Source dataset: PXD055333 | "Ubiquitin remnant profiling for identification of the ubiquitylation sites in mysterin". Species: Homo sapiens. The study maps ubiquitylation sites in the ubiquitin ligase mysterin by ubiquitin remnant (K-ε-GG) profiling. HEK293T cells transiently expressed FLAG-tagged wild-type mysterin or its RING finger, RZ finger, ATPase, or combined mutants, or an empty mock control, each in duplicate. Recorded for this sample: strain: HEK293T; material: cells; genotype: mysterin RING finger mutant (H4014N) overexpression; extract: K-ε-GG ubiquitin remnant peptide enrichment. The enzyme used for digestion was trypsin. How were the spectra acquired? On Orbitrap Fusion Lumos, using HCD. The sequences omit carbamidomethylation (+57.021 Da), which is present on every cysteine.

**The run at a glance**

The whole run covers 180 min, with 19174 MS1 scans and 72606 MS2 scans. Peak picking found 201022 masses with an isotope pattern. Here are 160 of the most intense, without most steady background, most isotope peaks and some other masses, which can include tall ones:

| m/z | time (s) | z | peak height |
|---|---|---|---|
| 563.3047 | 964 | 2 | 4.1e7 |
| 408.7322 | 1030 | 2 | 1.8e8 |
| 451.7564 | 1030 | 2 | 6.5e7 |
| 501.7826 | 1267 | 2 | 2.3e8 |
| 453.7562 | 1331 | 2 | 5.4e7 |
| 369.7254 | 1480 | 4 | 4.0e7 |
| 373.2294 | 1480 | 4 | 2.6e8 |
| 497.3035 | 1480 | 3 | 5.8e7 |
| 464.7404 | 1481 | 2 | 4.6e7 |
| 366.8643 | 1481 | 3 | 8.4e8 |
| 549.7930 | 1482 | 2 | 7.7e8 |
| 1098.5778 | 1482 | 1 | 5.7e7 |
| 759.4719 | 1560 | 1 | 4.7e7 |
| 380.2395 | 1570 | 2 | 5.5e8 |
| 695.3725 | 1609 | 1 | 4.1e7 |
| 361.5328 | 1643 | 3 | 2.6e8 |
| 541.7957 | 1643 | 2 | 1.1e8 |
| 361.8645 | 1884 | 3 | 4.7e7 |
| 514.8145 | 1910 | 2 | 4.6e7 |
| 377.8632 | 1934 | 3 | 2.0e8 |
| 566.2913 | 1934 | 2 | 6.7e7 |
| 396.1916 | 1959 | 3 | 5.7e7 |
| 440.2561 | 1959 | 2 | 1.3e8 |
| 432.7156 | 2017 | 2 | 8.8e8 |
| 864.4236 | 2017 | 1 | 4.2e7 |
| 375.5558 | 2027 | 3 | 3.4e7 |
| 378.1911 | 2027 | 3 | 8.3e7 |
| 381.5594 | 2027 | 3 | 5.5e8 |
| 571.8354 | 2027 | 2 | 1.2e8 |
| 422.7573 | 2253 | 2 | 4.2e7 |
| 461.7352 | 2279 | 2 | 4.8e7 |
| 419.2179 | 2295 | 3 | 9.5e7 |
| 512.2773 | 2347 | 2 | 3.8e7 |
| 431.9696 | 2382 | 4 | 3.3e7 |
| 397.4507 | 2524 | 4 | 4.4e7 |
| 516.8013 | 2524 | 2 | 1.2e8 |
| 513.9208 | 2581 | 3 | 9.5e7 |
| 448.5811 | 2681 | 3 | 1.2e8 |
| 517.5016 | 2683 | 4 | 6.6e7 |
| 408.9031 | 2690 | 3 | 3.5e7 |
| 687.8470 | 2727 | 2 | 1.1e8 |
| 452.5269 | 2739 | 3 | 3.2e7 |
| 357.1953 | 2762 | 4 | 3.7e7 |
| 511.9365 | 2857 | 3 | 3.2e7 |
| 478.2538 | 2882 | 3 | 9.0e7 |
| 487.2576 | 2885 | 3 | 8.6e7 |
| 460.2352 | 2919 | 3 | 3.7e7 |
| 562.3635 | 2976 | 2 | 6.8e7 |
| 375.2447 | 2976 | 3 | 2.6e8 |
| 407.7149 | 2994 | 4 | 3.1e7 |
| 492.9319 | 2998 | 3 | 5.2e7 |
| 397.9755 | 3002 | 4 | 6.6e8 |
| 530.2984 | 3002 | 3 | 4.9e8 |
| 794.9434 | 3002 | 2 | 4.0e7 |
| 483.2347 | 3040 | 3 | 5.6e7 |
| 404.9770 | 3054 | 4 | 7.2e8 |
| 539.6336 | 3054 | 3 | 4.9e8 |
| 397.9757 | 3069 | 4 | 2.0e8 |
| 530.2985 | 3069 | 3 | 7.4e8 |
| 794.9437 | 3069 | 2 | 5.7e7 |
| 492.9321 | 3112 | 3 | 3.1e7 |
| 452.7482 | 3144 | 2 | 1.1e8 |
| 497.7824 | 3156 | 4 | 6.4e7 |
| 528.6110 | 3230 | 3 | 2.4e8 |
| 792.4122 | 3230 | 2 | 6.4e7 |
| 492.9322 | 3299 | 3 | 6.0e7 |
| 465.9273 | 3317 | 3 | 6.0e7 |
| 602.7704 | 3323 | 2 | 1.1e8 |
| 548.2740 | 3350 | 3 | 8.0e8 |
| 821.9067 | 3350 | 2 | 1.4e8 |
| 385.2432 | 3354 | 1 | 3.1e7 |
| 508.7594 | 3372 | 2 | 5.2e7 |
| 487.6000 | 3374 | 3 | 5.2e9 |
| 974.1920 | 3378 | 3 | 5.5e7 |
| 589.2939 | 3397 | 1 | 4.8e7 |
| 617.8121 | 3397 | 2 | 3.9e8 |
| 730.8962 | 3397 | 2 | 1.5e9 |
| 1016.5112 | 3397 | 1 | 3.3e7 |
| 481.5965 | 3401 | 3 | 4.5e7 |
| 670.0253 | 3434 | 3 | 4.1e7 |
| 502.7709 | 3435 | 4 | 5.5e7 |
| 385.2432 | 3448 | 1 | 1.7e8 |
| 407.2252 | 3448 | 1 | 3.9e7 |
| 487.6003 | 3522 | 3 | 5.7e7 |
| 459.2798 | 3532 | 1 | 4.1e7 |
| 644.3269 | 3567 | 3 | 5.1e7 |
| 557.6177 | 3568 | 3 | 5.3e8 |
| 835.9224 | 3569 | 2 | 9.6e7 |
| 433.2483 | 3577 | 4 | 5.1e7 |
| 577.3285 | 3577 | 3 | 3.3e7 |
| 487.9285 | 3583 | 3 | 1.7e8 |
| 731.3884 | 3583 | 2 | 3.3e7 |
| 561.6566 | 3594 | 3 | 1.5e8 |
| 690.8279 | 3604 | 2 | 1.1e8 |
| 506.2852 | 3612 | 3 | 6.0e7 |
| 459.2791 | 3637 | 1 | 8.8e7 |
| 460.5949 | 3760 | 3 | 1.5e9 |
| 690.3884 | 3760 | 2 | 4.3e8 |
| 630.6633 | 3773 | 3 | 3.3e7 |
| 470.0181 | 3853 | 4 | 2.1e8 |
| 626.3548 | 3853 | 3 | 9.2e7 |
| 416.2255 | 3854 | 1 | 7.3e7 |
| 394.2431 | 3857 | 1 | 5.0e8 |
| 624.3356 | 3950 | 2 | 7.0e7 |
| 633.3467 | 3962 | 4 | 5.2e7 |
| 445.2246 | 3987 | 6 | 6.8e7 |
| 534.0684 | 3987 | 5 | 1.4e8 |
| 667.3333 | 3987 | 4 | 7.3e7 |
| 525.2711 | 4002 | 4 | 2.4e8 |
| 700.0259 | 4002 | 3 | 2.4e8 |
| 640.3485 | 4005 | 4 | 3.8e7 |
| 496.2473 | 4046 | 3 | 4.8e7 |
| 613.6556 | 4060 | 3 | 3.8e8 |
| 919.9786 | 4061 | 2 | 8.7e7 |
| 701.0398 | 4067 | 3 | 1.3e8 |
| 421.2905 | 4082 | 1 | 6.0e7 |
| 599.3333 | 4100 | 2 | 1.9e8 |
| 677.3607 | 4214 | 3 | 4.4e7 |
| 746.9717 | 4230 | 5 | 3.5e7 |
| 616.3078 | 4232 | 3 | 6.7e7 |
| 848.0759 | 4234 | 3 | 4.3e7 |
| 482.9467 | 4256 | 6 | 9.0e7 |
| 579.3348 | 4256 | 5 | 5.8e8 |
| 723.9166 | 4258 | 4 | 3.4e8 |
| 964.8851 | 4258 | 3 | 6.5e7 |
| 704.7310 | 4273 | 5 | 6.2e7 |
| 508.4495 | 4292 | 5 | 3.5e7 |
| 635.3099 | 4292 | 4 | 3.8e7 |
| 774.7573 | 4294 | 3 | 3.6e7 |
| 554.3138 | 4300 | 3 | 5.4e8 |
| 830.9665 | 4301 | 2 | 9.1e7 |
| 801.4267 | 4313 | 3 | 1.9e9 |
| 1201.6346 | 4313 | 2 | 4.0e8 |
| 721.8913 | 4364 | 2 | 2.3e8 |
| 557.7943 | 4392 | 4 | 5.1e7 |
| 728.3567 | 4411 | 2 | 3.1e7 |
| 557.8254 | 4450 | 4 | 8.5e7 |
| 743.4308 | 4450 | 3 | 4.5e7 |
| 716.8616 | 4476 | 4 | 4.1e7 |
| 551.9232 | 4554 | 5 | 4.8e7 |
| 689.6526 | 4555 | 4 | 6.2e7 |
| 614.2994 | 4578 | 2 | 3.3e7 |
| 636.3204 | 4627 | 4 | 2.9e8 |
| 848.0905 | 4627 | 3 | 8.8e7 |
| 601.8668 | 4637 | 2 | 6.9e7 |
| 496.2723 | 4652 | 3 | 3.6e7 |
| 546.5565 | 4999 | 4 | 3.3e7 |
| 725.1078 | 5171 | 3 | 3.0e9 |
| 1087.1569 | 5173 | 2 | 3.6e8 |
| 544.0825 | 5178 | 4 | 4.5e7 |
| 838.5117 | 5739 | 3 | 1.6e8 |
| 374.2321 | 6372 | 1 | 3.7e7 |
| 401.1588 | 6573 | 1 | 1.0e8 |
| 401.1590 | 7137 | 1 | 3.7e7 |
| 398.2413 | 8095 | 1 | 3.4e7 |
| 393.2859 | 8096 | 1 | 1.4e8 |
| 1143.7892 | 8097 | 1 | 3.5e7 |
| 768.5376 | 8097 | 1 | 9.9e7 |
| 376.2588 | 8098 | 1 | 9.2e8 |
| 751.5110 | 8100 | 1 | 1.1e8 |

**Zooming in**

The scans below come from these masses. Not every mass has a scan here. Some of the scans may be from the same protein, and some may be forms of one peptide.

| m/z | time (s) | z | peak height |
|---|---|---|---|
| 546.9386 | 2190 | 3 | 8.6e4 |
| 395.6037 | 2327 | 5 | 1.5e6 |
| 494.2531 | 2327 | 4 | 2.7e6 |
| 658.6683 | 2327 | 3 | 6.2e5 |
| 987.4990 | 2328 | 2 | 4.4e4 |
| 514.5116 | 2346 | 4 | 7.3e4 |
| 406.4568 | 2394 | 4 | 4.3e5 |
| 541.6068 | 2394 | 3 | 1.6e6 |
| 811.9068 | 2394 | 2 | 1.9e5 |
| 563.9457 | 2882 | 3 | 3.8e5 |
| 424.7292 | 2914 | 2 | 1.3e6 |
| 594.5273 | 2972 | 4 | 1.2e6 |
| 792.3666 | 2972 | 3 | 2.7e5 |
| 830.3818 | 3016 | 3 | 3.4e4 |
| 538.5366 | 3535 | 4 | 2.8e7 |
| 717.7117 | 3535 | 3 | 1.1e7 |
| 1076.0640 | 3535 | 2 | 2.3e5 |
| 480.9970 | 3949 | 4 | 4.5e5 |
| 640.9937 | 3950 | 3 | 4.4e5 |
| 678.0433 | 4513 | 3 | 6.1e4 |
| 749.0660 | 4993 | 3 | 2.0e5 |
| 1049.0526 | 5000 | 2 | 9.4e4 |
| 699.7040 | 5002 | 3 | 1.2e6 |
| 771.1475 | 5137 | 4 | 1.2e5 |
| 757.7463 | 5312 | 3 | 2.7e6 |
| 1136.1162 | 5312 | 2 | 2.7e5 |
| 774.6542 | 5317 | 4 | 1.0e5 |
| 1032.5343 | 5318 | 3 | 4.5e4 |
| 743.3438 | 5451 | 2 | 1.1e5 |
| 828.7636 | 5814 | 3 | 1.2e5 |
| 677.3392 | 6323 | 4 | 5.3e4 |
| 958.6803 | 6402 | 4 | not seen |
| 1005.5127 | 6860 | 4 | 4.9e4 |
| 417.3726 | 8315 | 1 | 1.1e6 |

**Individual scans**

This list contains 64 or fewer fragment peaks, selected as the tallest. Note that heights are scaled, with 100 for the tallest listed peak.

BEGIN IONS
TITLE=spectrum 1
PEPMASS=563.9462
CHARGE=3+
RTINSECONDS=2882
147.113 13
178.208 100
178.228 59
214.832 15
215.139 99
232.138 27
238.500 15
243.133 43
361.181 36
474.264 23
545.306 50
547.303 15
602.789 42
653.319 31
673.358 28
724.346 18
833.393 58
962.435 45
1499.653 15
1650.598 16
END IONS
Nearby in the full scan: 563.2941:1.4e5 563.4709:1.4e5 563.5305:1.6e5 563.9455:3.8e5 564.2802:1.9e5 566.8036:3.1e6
Possible sequences:
* LEAATK(+114.04)ECQALEGR, probability 0.99
Fragment ions:
215.139: a2+
232.138: y2+
243.133: b2+
361.181: y3+
474.264: y4+
545.306: y5+
602.789: y9++
653.319: y10++
673.358: y6+
724.346: y12++
833.393: y7+
962.435: y8+

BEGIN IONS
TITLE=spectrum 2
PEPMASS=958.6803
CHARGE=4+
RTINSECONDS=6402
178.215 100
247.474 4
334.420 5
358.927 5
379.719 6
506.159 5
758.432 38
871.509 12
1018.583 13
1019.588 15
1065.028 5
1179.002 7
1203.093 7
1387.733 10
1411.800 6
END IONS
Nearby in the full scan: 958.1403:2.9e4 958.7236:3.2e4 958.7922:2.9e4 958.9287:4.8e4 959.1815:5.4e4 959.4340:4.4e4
Possible sequences:
* CTEDMTEDELREFFSQYGDVM(+15.99)DVFIPK(+114.04)PFR, probability 0.35
* CTEDM(+15.99)TEDELREFFSQYGDVMDVFIPK(+114.04)PFR, probability 0.25
Positional isomers that this scan does not fully resolve.
Fragment ions (best match):
379.719: y5++
506.159: b4+
758.432: y5+
871.509: y6+
1018.583: y7+
1019.588: y7+ 13C

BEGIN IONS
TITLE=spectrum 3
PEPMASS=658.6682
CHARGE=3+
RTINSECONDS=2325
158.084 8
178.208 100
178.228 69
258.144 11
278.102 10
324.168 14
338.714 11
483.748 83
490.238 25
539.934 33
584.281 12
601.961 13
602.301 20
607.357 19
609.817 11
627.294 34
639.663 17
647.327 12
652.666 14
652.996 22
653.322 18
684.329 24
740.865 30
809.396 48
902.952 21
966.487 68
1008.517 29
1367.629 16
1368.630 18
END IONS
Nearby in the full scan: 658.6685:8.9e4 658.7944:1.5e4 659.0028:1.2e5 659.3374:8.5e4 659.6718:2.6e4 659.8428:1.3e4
Possible sequences:
* GISVHISNAEPK(+114.04)HNSNR, probability 0.90
Fragment ions:
258.144: b3+
324.168: internal SVH
483.748: y7++
490.238: y4+
607.357: b6+
627.294: y5+
639.663: y16+++
652.666: precursor-H2O+++
652.996: precursor-NH3+++
684.329: y11++
740.865: y12++
809.396: y13++
966.487: y7+
1008.517: b10+
1367.629: y11+
1368.630: y11+ 13C

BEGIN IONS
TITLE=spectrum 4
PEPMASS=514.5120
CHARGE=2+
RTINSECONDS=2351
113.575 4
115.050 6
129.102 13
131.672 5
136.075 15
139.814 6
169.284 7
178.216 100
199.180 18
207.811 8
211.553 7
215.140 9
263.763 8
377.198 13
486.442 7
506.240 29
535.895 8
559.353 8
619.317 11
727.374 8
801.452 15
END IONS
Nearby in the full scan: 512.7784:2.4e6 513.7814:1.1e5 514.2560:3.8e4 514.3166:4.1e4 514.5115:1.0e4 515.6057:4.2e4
Possible sequences: not identified

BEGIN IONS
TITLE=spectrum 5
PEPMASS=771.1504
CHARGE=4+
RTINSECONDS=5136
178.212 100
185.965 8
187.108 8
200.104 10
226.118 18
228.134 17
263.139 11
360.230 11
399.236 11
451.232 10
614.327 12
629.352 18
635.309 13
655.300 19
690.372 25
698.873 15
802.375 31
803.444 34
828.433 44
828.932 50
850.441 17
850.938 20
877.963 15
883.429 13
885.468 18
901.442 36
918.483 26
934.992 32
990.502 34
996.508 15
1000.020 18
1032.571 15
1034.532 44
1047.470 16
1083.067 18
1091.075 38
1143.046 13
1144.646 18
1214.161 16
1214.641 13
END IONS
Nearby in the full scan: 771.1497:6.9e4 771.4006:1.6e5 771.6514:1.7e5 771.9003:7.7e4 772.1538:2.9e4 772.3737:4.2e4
Possible sequences:
* LNSDPQFVLAQNVGTTHDLLDICLK(+114.04)R, probability 0.99
Fragment ions:
200.104: internal AQ
226.118: internal PQ
228.134: b2+
360.230: internal FVL
451.232: y6-NH3++
655.300: b6+
690.372: y4+
698.873: y10++
802.375: b7+
828.433: y13++
828.932: y13++ 13C
877.963: y14++
883.429: b8-H2O+
901.442: b8+
918.483: y6+
934.992: y15++
990.502: y16-NH3++
996.508: b9-H2O+
1034.532: y17++
1091.075: y18++
1144.646: y8+

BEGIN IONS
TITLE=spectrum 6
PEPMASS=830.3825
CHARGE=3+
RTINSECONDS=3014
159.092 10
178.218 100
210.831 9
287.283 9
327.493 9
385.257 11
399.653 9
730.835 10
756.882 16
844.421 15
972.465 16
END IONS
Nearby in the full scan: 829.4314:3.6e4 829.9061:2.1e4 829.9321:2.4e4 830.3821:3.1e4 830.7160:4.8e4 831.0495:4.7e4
Possible sequences:
* WCDCK(+114.04)LPNSK(+114.04)QSQDEPLR, probability 0.35
Fragment ions:
159.092: Imm-W
385.257: y3+
756.882: y12++
844.421: y7+
972.465: y8+

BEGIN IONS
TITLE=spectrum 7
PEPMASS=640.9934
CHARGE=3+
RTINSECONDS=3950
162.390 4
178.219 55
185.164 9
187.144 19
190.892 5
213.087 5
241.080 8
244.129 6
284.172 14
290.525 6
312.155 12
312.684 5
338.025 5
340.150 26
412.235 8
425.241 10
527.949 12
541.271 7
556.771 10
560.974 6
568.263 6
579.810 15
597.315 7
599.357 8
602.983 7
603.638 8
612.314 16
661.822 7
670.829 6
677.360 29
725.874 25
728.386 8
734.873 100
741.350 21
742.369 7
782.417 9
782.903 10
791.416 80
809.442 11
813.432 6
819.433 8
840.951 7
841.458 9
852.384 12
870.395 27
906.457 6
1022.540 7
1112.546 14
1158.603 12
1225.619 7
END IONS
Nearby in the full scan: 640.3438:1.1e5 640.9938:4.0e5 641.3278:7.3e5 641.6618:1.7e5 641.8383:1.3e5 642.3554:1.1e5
Possible sequences:
* (-17.03)-QEVIDKLK(+114.04)EEAEQHK, probability 0.99
Fragment ions:
213.087: a2+
241.080: b2+
244.129: internal DK
284.172: y2+
312.155: a3+
340.150: b3+
412.235: y3+
527.949: y12+++
541.271: y4+
556.771: y8++
568.263: b5+
612.314: y5+
677.360: y10++
725.874: y11-H2O++
734.873: y11++
741.350: y6+
782.417: y12-H2O++
782.903: y12-NH3++
791.416: y12++
809.442: b7+
840.951: y13++
841.458: y13++ 13C
852.384: y7-H2O+
870.395: y7+
1225.619: y9+

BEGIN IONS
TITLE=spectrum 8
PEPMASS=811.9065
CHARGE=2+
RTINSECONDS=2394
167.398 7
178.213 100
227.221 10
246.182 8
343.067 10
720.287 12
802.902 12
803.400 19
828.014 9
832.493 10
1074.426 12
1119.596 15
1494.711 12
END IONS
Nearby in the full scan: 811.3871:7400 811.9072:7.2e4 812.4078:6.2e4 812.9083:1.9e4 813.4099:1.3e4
Possible sequences:
* KMDETDASSAVK(+114.04)VK, probability 0.90
Fragment ions:
246.182: y2+
720.287: b6+
802.902: precursor-H2O++
803.400: precursor-NH3++
832.493: y7+
1119.596: y10+
1494.711: y13+

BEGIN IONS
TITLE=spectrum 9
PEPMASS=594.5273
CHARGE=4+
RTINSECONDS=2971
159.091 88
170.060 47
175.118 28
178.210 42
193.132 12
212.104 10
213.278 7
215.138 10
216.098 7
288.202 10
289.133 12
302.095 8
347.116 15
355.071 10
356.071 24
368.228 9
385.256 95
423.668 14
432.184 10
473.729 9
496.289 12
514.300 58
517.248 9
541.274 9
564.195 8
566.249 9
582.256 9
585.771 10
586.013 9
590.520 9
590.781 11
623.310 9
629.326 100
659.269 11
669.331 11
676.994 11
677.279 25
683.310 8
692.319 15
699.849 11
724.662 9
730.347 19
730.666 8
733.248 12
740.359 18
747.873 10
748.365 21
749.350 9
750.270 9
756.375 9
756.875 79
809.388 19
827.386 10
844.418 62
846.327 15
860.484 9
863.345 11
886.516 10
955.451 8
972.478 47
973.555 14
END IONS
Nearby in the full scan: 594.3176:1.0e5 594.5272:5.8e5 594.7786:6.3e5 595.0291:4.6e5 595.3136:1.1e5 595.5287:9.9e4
Possible sequences:
* WCDCKLPNSK(+114.04)QSQDEPLR, probability 0.99
Fragment ions:
159.091: Imm-W
175.118: y1+
193.132: y3++
212.104: internal PN
216.098: internal QS
288.202: y2+
289.133: internal CK
347.116: b2+
368.228: y3-NH3+
385.256: y3+
423.668: b6-NH3++
432.184: b6++
496.289: y4-H2O+
514.300: y4+
517.248: internal DCKL
541.274: internal PNSK(+114.04)
629.326: y5+
669.331: internal PNSK(+114.04)Q
676.994: y16+++
730.347: y17+++
733.248: b5-NH3+
740.359: y6-NH3+
747.873: y12-H2O++
748.365: y12-NH3++
750.270: b5+
756.875: y12++
827.386: y7-NH3+
844.418: y7+
846.327: b6-NH3+
863.345: b6+
955.451: y8-NH3+
972.478: y8+

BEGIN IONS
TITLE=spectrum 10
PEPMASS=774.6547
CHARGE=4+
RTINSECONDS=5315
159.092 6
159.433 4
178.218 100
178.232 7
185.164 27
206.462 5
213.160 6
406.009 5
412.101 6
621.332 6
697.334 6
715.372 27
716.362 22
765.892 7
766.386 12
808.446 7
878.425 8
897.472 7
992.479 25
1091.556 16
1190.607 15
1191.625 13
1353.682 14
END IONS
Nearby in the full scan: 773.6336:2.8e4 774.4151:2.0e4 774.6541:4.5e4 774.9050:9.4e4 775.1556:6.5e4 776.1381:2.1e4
Possible sequences:
* LVEGILHAPDAGWGNLVYVVNYPK(+114.04)DNK, probability 0.90
Fragment ions:
159.092: Imm-W
185.164: a2+
213.160: b2+
715.372: y5+
765.892: b15++
878.425: y6+
992.479: y7+
1091.556: y8+
1190.607: y9+
1353.682: y10+

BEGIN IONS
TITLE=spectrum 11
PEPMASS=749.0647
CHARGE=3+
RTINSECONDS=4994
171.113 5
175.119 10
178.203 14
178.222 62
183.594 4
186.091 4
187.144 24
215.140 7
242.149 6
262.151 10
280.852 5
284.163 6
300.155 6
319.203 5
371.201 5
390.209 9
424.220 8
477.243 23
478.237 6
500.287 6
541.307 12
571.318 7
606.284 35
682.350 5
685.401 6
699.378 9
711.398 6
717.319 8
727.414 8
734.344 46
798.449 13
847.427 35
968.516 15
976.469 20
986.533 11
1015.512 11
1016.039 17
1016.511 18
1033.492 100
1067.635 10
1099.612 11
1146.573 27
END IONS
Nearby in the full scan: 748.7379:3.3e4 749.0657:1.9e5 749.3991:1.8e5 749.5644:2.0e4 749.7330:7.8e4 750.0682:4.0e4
Possible sequences:
* ASVK(+114.04)AQVTSLLGELQESQSR, probability 0.99
Fragment ions:
171.113: internal LG
175.119: y1+
242.149: internal LQ
262.151: y2+
300.155: internal LGE
390.209: y3+
424.220: y7++
477.243: y4+
500.287: b4+
541.307: b10-H2O++
571.318: b5+
606.284: y5+
682.350: b6-NH3+
699.378: b6+
717.319: y6-NH3+
734.344: y6+
798.449: b7+
847.427: y7+
968.516: b9-H2O+
976.469: y8+
986.533: b9+
1033.492: y9+
1099.612: b10+
1146.573: y10+

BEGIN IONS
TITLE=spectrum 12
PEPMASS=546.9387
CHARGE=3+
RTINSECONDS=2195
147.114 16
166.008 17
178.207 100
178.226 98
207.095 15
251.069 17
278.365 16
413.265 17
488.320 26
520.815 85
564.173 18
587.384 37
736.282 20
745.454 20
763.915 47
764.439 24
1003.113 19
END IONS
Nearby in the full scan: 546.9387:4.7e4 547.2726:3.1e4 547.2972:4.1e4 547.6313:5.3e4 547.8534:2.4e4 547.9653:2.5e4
Possible sequences:
* KM(+15.99)DETDASSAVK(+114.04)VK, probability 0.85
Fragment ions:
147.114: y1+
488.320: y3+
587.384: y4+
736.282: b6+
745.454: y6+

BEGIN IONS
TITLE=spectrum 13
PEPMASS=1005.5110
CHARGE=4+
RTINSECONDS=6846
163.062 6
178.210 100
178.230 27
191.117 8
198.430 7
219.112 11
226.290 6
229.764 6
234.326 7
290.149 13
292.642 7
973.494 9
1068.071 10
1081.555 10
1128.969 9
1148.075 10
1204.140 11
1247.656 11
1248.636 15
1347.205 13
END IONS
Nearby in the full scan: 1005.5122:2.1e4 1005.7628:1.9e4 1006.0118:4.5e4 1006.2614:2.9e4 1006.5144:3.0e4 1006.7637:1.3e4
Possible sequences:
* AFAFVTFADDQIAQSLCGEDLIIK(+114.04)GISVHISNAEPK, probability 0.60
Fragment ions:
191.117: a2+
219.112: b2+
290.149: b3+
1081.555: y10+
1204.140: y21++
1247.656: y22++
1347.205: y24++

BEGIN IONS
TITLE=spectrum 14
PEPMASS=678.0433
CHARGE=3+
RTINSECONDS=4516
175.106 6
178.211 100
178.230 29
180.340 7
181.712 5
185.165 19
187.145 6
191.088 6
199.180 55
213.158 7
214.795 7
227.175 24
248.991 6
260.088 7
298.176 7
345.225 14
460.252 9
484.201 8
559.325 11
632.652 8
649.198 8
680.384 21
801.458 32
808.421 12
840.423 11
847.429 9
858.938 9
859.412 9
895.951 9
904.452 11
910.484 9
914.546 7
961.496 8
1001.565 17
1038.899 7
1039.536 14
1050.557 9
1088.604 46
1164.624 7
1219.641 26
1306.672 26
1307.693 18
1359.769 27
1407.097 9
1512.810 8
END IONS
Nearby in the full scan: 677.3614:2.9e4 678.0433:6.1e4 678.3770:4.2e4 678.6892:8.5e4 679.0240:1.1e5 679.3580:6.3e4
Possible sequences:
* IVMETVPVLKAQADIYK(+114.04), probability 0.40
* IVMETVPVLK(+114.04)AQADIYK, probability 0.20
Positional isomers that this scan does not fully resolve.
Fragment ions (best match):
185.165: a2+
213.158: b2+
680.384: y11++
904.452: y7-H2O+
910.484: y15++
1050.557: y8+
1359.769: y11+

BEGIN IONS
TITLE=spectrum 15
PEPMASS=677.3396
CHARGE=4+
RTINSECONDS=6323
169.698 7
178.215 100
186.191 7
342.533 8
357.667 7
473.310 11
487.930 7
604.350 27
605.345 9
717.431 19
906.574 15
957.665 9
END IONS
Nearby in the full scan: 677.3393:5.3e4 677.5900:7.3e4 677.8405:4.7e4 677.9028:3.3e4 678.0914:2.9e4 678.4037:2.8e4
Possible sequences:
* TTEQDLK(+114.04)EYFSTFGEVLMVQVK, probability 0.60
Fragment ions:
473.310: y4+
604.350: y5+
717.431: y6+

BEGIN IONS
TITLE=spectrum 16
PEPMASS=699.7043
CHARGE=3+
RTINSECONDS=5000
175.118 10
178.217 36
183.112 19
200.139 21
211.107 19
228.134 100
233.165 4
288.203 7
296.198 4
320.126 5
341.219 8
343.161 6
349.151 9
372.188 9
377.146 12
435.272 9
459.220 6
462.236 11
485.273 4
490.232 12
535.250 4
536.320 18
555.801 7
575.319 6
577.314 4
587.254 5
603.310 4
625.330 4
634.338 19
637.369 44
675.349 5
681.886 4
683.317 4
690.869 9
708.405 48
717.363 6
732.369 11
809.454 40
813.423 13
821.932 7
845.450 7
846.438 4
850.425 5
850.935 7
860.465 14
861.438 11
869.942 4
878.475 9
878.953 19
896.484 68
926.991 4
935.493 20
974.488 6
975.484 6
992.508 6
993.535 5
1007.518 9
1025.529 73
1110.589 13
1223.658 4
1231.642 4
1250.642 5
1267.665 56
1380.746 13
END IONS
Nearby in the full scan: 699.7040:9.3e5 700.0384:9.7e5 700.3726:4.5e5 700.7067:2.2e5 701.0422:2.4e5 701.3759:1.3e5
Possible sequences:
* LNLGGDFIK(+114.04)ESTATTFLR, probability 0.99
Fragment ions:
175.118: y1+
200.139: a2+
211.107: b2-NH3+
228.134: b2+
288.203: y2+
320.126: internal GDF
341.219: b3+
343.161: internal LGGD
372.188: internal K(+114.04)E
377.146: internal GGDF
435.272: y3+
459.220: internal K(+114.04)ES
485.273: internal IK(+114.04)E
536.320: y4+
625.330: y10-H2O++
634.338: y10++
637.369: y5+
690.869: y11++
708.405: y6+
717.363: b7+
809.454: y7+
813.423: b8-NH3+
821.932: y13++
850.425: y14++
850.935: y14++ 13C
869.942: y15-H2O++
878.475: y8-H2O+
878.953: y15++
896.484: y8+
926.991: y16-NH3++
935.493: y16++
992.508: y17++
1007.518: y9-H2O+
1025.529: y9+
1250.642: y10-NH3+
1267.665: y10+
1380.746: y11+

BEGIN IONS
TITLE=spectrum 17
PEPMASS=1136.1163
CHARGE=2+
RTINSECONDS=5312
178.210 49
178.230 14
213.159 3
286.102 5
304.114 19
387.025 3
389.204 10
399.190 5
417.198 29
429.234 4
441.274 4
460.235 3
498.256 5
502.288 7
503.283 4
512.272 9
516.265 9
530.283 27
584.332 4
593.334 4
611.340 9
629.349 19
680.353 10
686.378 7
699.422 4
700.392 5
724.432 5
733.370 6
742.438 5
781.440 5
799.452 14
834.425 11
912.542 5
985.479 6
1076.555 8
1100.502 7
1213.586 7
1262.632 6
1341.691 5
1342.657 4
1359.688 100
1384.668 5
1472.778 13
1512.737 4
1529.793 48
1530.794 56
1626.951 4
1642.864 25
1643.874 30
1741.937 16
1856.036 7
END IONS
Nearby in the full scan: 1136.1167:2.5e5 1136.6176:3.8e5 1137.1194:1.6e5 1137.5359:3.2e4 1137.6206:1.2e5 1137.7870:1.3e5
Possible sequences:
* TSDLIVLGLPWK(+114.04)TTEQDLK, probability 0.99
Fragment ions:
213.159: internal IV
286.102: b3-H2O+
304.114: b3+
389.204: a4+
399.190: b4-H2O+
417.198: b4+
429.234: internal SDLI
502.288: a5+
503.283: y4+
512.272: b5-H2O+
530.283: b5+
611.340: b6-H2O+
629.349: b6+
680.353: y10++
724.432: b7-H2O+
733.370: y6+
742.438: b7+
781.440: b8-H2O+
799.452: b8+
834.425: y7+
912.542: b9+
1076.555: y8+
1262.632: y9+
1341.691: y10-H2O+
1342.657: y10-NH3+
1359.688: y10+
1472.778: y11+
1529.793: y12+
1530.794: y12+ 13C
1642.864: y13+
1643.874: y13+ 13C
1741.937: y14+

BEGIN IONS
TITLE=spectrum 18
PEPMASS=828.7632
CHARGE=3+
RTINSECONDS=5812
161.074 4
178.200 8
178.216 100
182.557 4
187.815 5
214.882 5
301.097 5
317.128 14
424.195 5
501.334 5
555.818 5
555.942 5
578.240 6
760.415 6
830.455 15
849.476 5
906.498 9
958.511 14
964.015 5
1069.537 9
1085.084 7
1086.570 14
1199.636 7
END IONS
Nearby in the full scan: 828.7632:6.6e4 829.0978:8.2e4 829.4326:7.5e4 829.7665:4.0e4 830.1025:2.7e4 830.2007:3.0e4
Possible sequences:
* GMQLEDLK(+114.04)QQLQQAEEALVAK, probability 0.90
Fragment ions:
161.074: a2+
317.128: b3+
501.334: y5+
830.455: y8+
958.511: y9+
1069.537: y10-NH3+
1086.570: y10+

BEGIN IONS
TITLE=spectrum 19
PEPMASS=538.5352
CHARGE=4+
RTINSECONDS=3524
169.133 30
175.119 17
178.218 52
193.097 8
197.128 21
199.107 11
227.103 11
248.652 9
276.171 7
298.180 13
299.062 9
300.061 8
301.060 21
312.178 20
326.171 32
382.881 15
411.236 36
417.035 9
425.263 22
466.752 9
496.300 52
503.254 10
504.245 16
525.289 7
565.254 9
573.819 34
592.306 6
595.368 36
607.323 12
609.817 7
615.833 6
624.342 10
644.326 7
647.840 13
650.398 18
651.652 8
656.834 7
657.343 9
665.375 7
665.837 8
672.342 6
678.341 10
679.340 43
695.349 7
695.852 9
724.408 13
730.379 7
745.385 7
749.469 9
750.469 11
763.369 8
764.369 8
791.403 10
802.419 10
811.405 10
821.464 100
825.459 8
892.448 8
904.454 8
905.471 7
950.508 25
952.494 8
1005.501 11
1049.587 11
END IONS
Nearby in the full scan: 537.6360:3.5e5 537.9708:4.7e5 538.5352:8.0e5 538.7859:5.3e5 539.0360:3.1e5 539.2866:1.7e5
Possible sequences:
* (+42.01)-AFKDTGK(+114.04)TPVEPEVAIHR, probability 0.95
Fragment ions:
169.133: internal PV-CO
175.119: y1+
197.128: internal PV
199.107: internal TP
227.103: internal EP
248.652: y4++
276.171: internal FK
312.178: y2+
326.171: internal PVE
382.881: y10+++
411.236: y7++
425.263: y3+
466.752: y8-H2O++
496.300: y4+
503.254: b8++
504.245: b4+
525.289: y9++
573.819: y10++
592.306: b10-H2O++
595.368: y5+
615.833: y11-NH3++
624.342: y11++
656.834: b11-H2O++
665.837: b11++
724.408: y6+
821.464: y7+
904.454: b7+
950.508: y8+
1005.501: b8+

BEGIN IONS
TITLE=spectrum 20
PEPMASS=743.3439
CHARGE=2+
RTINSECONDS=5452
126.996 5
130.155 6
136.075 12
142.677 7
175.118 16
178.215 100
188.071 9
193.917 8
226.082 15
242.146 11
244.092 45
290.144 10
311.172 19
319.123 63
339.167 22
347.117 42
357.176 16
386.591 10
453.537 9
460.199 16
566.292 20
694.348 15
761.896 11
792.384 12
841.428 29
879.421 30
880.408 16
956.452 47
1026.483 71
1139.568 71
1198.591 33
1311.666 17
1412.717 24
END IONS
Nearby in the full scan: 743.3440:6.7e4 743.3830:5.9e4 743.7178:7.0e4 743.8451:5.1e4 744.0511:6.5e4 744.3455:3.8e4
Possible sequences:
* CWIFSCLNVMR, probability 0.99
Fragment ions:
175.118: y1+
319.123: a2+
347.117: b2+
460.199: b3+
792.384: y6+
879.421: y7+
1026.483: y8+
1139.568: y9+

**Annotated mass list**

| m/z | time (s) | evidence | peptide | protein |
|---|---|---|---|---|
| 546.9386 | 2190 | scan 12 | KM(+15.99)DETDASSAVK(+114.04)VK | TARDBP |
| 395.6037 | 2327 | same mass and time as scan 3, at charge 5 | GISVHISNAEPK(+114.04)HNSNR | TARDBP |
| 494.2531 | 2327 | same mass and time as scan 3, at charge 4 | GISVHISNAEPK(+114.04)HNSNR | TARDBP |
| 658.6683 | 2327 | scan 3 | GISVHISNAEPK(+114.04)HNSNR | TARDBP |
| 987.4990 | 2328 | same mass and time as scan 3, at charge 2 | GISVHISNAEPK(+114.04)HNSNR | TARDBP |
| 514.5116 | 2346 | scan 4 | unknown | - |
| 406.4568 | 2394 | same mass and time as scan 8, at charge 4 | KMDETDASSAVK(+114.04)VK | TARDBP |
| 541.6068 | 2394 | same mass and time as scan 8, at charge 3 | KMDETDASSAVK(+114.04)VK | TARDBP |
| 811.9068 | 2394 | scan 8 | KMDETDASSAVK(+114.04)VK | TARDBP |
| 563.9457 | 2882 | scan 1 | LEAATK(+114.04)ECQALEGR | IKBKG |
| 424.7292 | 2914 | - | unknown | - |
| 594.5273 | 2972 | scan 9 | WCDCKLPNSK(+114.04)QSQDEPLR | TARDBP |
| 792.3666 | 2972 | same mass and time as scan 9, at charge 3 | WCDCKLPNSK(+114.04)QSQDEPLR | TARDBP |
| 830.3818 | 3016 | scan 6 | WCDCK(+114.04)LPNSK(+114.04)QSQDEPLR (only a guess) | TARDBP, if the peptide is right |
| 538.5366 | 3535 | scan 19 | (+42.01)-AFKDTGK(+114.04)TPVEPEVAIHR | RPS20 |
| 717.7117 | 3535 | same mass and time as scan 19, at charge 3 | (+42.01)-AFKDTGK(+114.04)TPVEPEVAIHR | RPS20 |
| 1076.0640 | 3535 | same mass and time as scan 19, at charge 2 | (+42.01)-AFKDTGK(+114.04)TPVEPEVAIHR | RPS20 |
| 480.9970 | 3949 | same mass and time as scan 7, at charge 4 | (-17.03)-QEVIDKLK(+114.04)EEAEQHK | IKBKG |
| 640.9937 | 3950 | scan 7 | (-17.03)-QEVIDKLK(+114.04)EEAEQHK | IKBKG |
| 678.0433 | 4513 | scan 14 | IVMETVPVLKAQADIYK(+114.04) (only a guess) | IKBKG, if the peptide is right |
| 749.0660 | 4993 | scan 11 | ASVK(+114.04)AQVTSLLGELQESQSR | IKBKG |
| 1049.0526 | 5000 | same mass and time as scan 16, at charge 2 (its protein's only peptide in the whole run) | LNLGGDFIK(+114.04)ESTATTFLR | YIPF4 (rests on one peptide) |
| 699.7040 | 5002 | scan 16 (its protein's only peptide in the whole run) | LNLGGDFIK(+114.04)ESTATTFLR | YIPF4 (rests on one peptide) |
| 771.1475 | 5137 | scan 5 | LNSDPQFVLAQNVGTTHDLLDICLK(+114.04)R | BLMH |
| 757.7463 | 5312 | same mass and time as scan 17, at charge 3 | TSDLIVLGLPWK(+114.04)TTEQDLK | TARDBP |
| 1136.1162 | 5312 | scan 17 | TSDLIVLGLPWK(+114.04)TTEQDLK | TARDBP |
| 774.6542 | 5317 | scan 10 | LVEGILHAPDAGWGNLVYVVNYPK(+114.04)DNK | TARDBP |
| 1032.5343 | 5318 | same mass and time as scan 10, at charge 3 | LVEGILHAPDAGWGNLVYVVNYPK(+114.04)DNK | TARDBP |
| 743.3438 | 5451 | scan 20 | CWIFSCLNVMR | BLMH |
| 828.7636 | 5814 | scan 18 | GMQLEDLK(+114.04)QQLQQAEEALVAK | IKBKG |
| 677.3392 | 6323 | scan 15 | TTEQDLK(+114.04)EYFSTFGEVLMVQVK (uncertain) | TARDBP, if the peptide is right |
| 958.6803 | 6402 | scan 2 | CTEDMTEDELREFFSQYGDVM(+15.99)DVFIPK(+114.04)PFR (only a guess) | TARDBP, if the peptide is right |
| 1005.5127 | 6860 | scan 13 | AFAFVTFADDQIAQSLCGEDLIIK(+114.04)GISVHISNAEPK (uncertain) | TARDBP, if the peptide is right |
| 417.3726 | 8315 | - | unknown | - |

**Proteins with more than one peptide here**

- Scans 1, 7, 11 and 18: 4 peptides of NF-kappa-B essential modulator (IKBKG, Q9Y6K9). These scans cover residues 140-173 and 257-292 of its 419 residues. Scan 14 may belong here too.
- Scans 3, 8, 9, 10, 12 and 17: 5 peptides of TAR DNA-binding protein 43 (TARDBP, Q13148). These scans cover residues 56-82, 84-97, 103-121, 172-189 and 252-268 of its 414 residues. Scans 2, 6, 13 and 15 may belong here too.
- Scans 5 and 20: 2 peptides of Bleomycin hydrolase (BLMH, Q13867). These scans cover residues 18-43 and 73-83 of its 455 residues.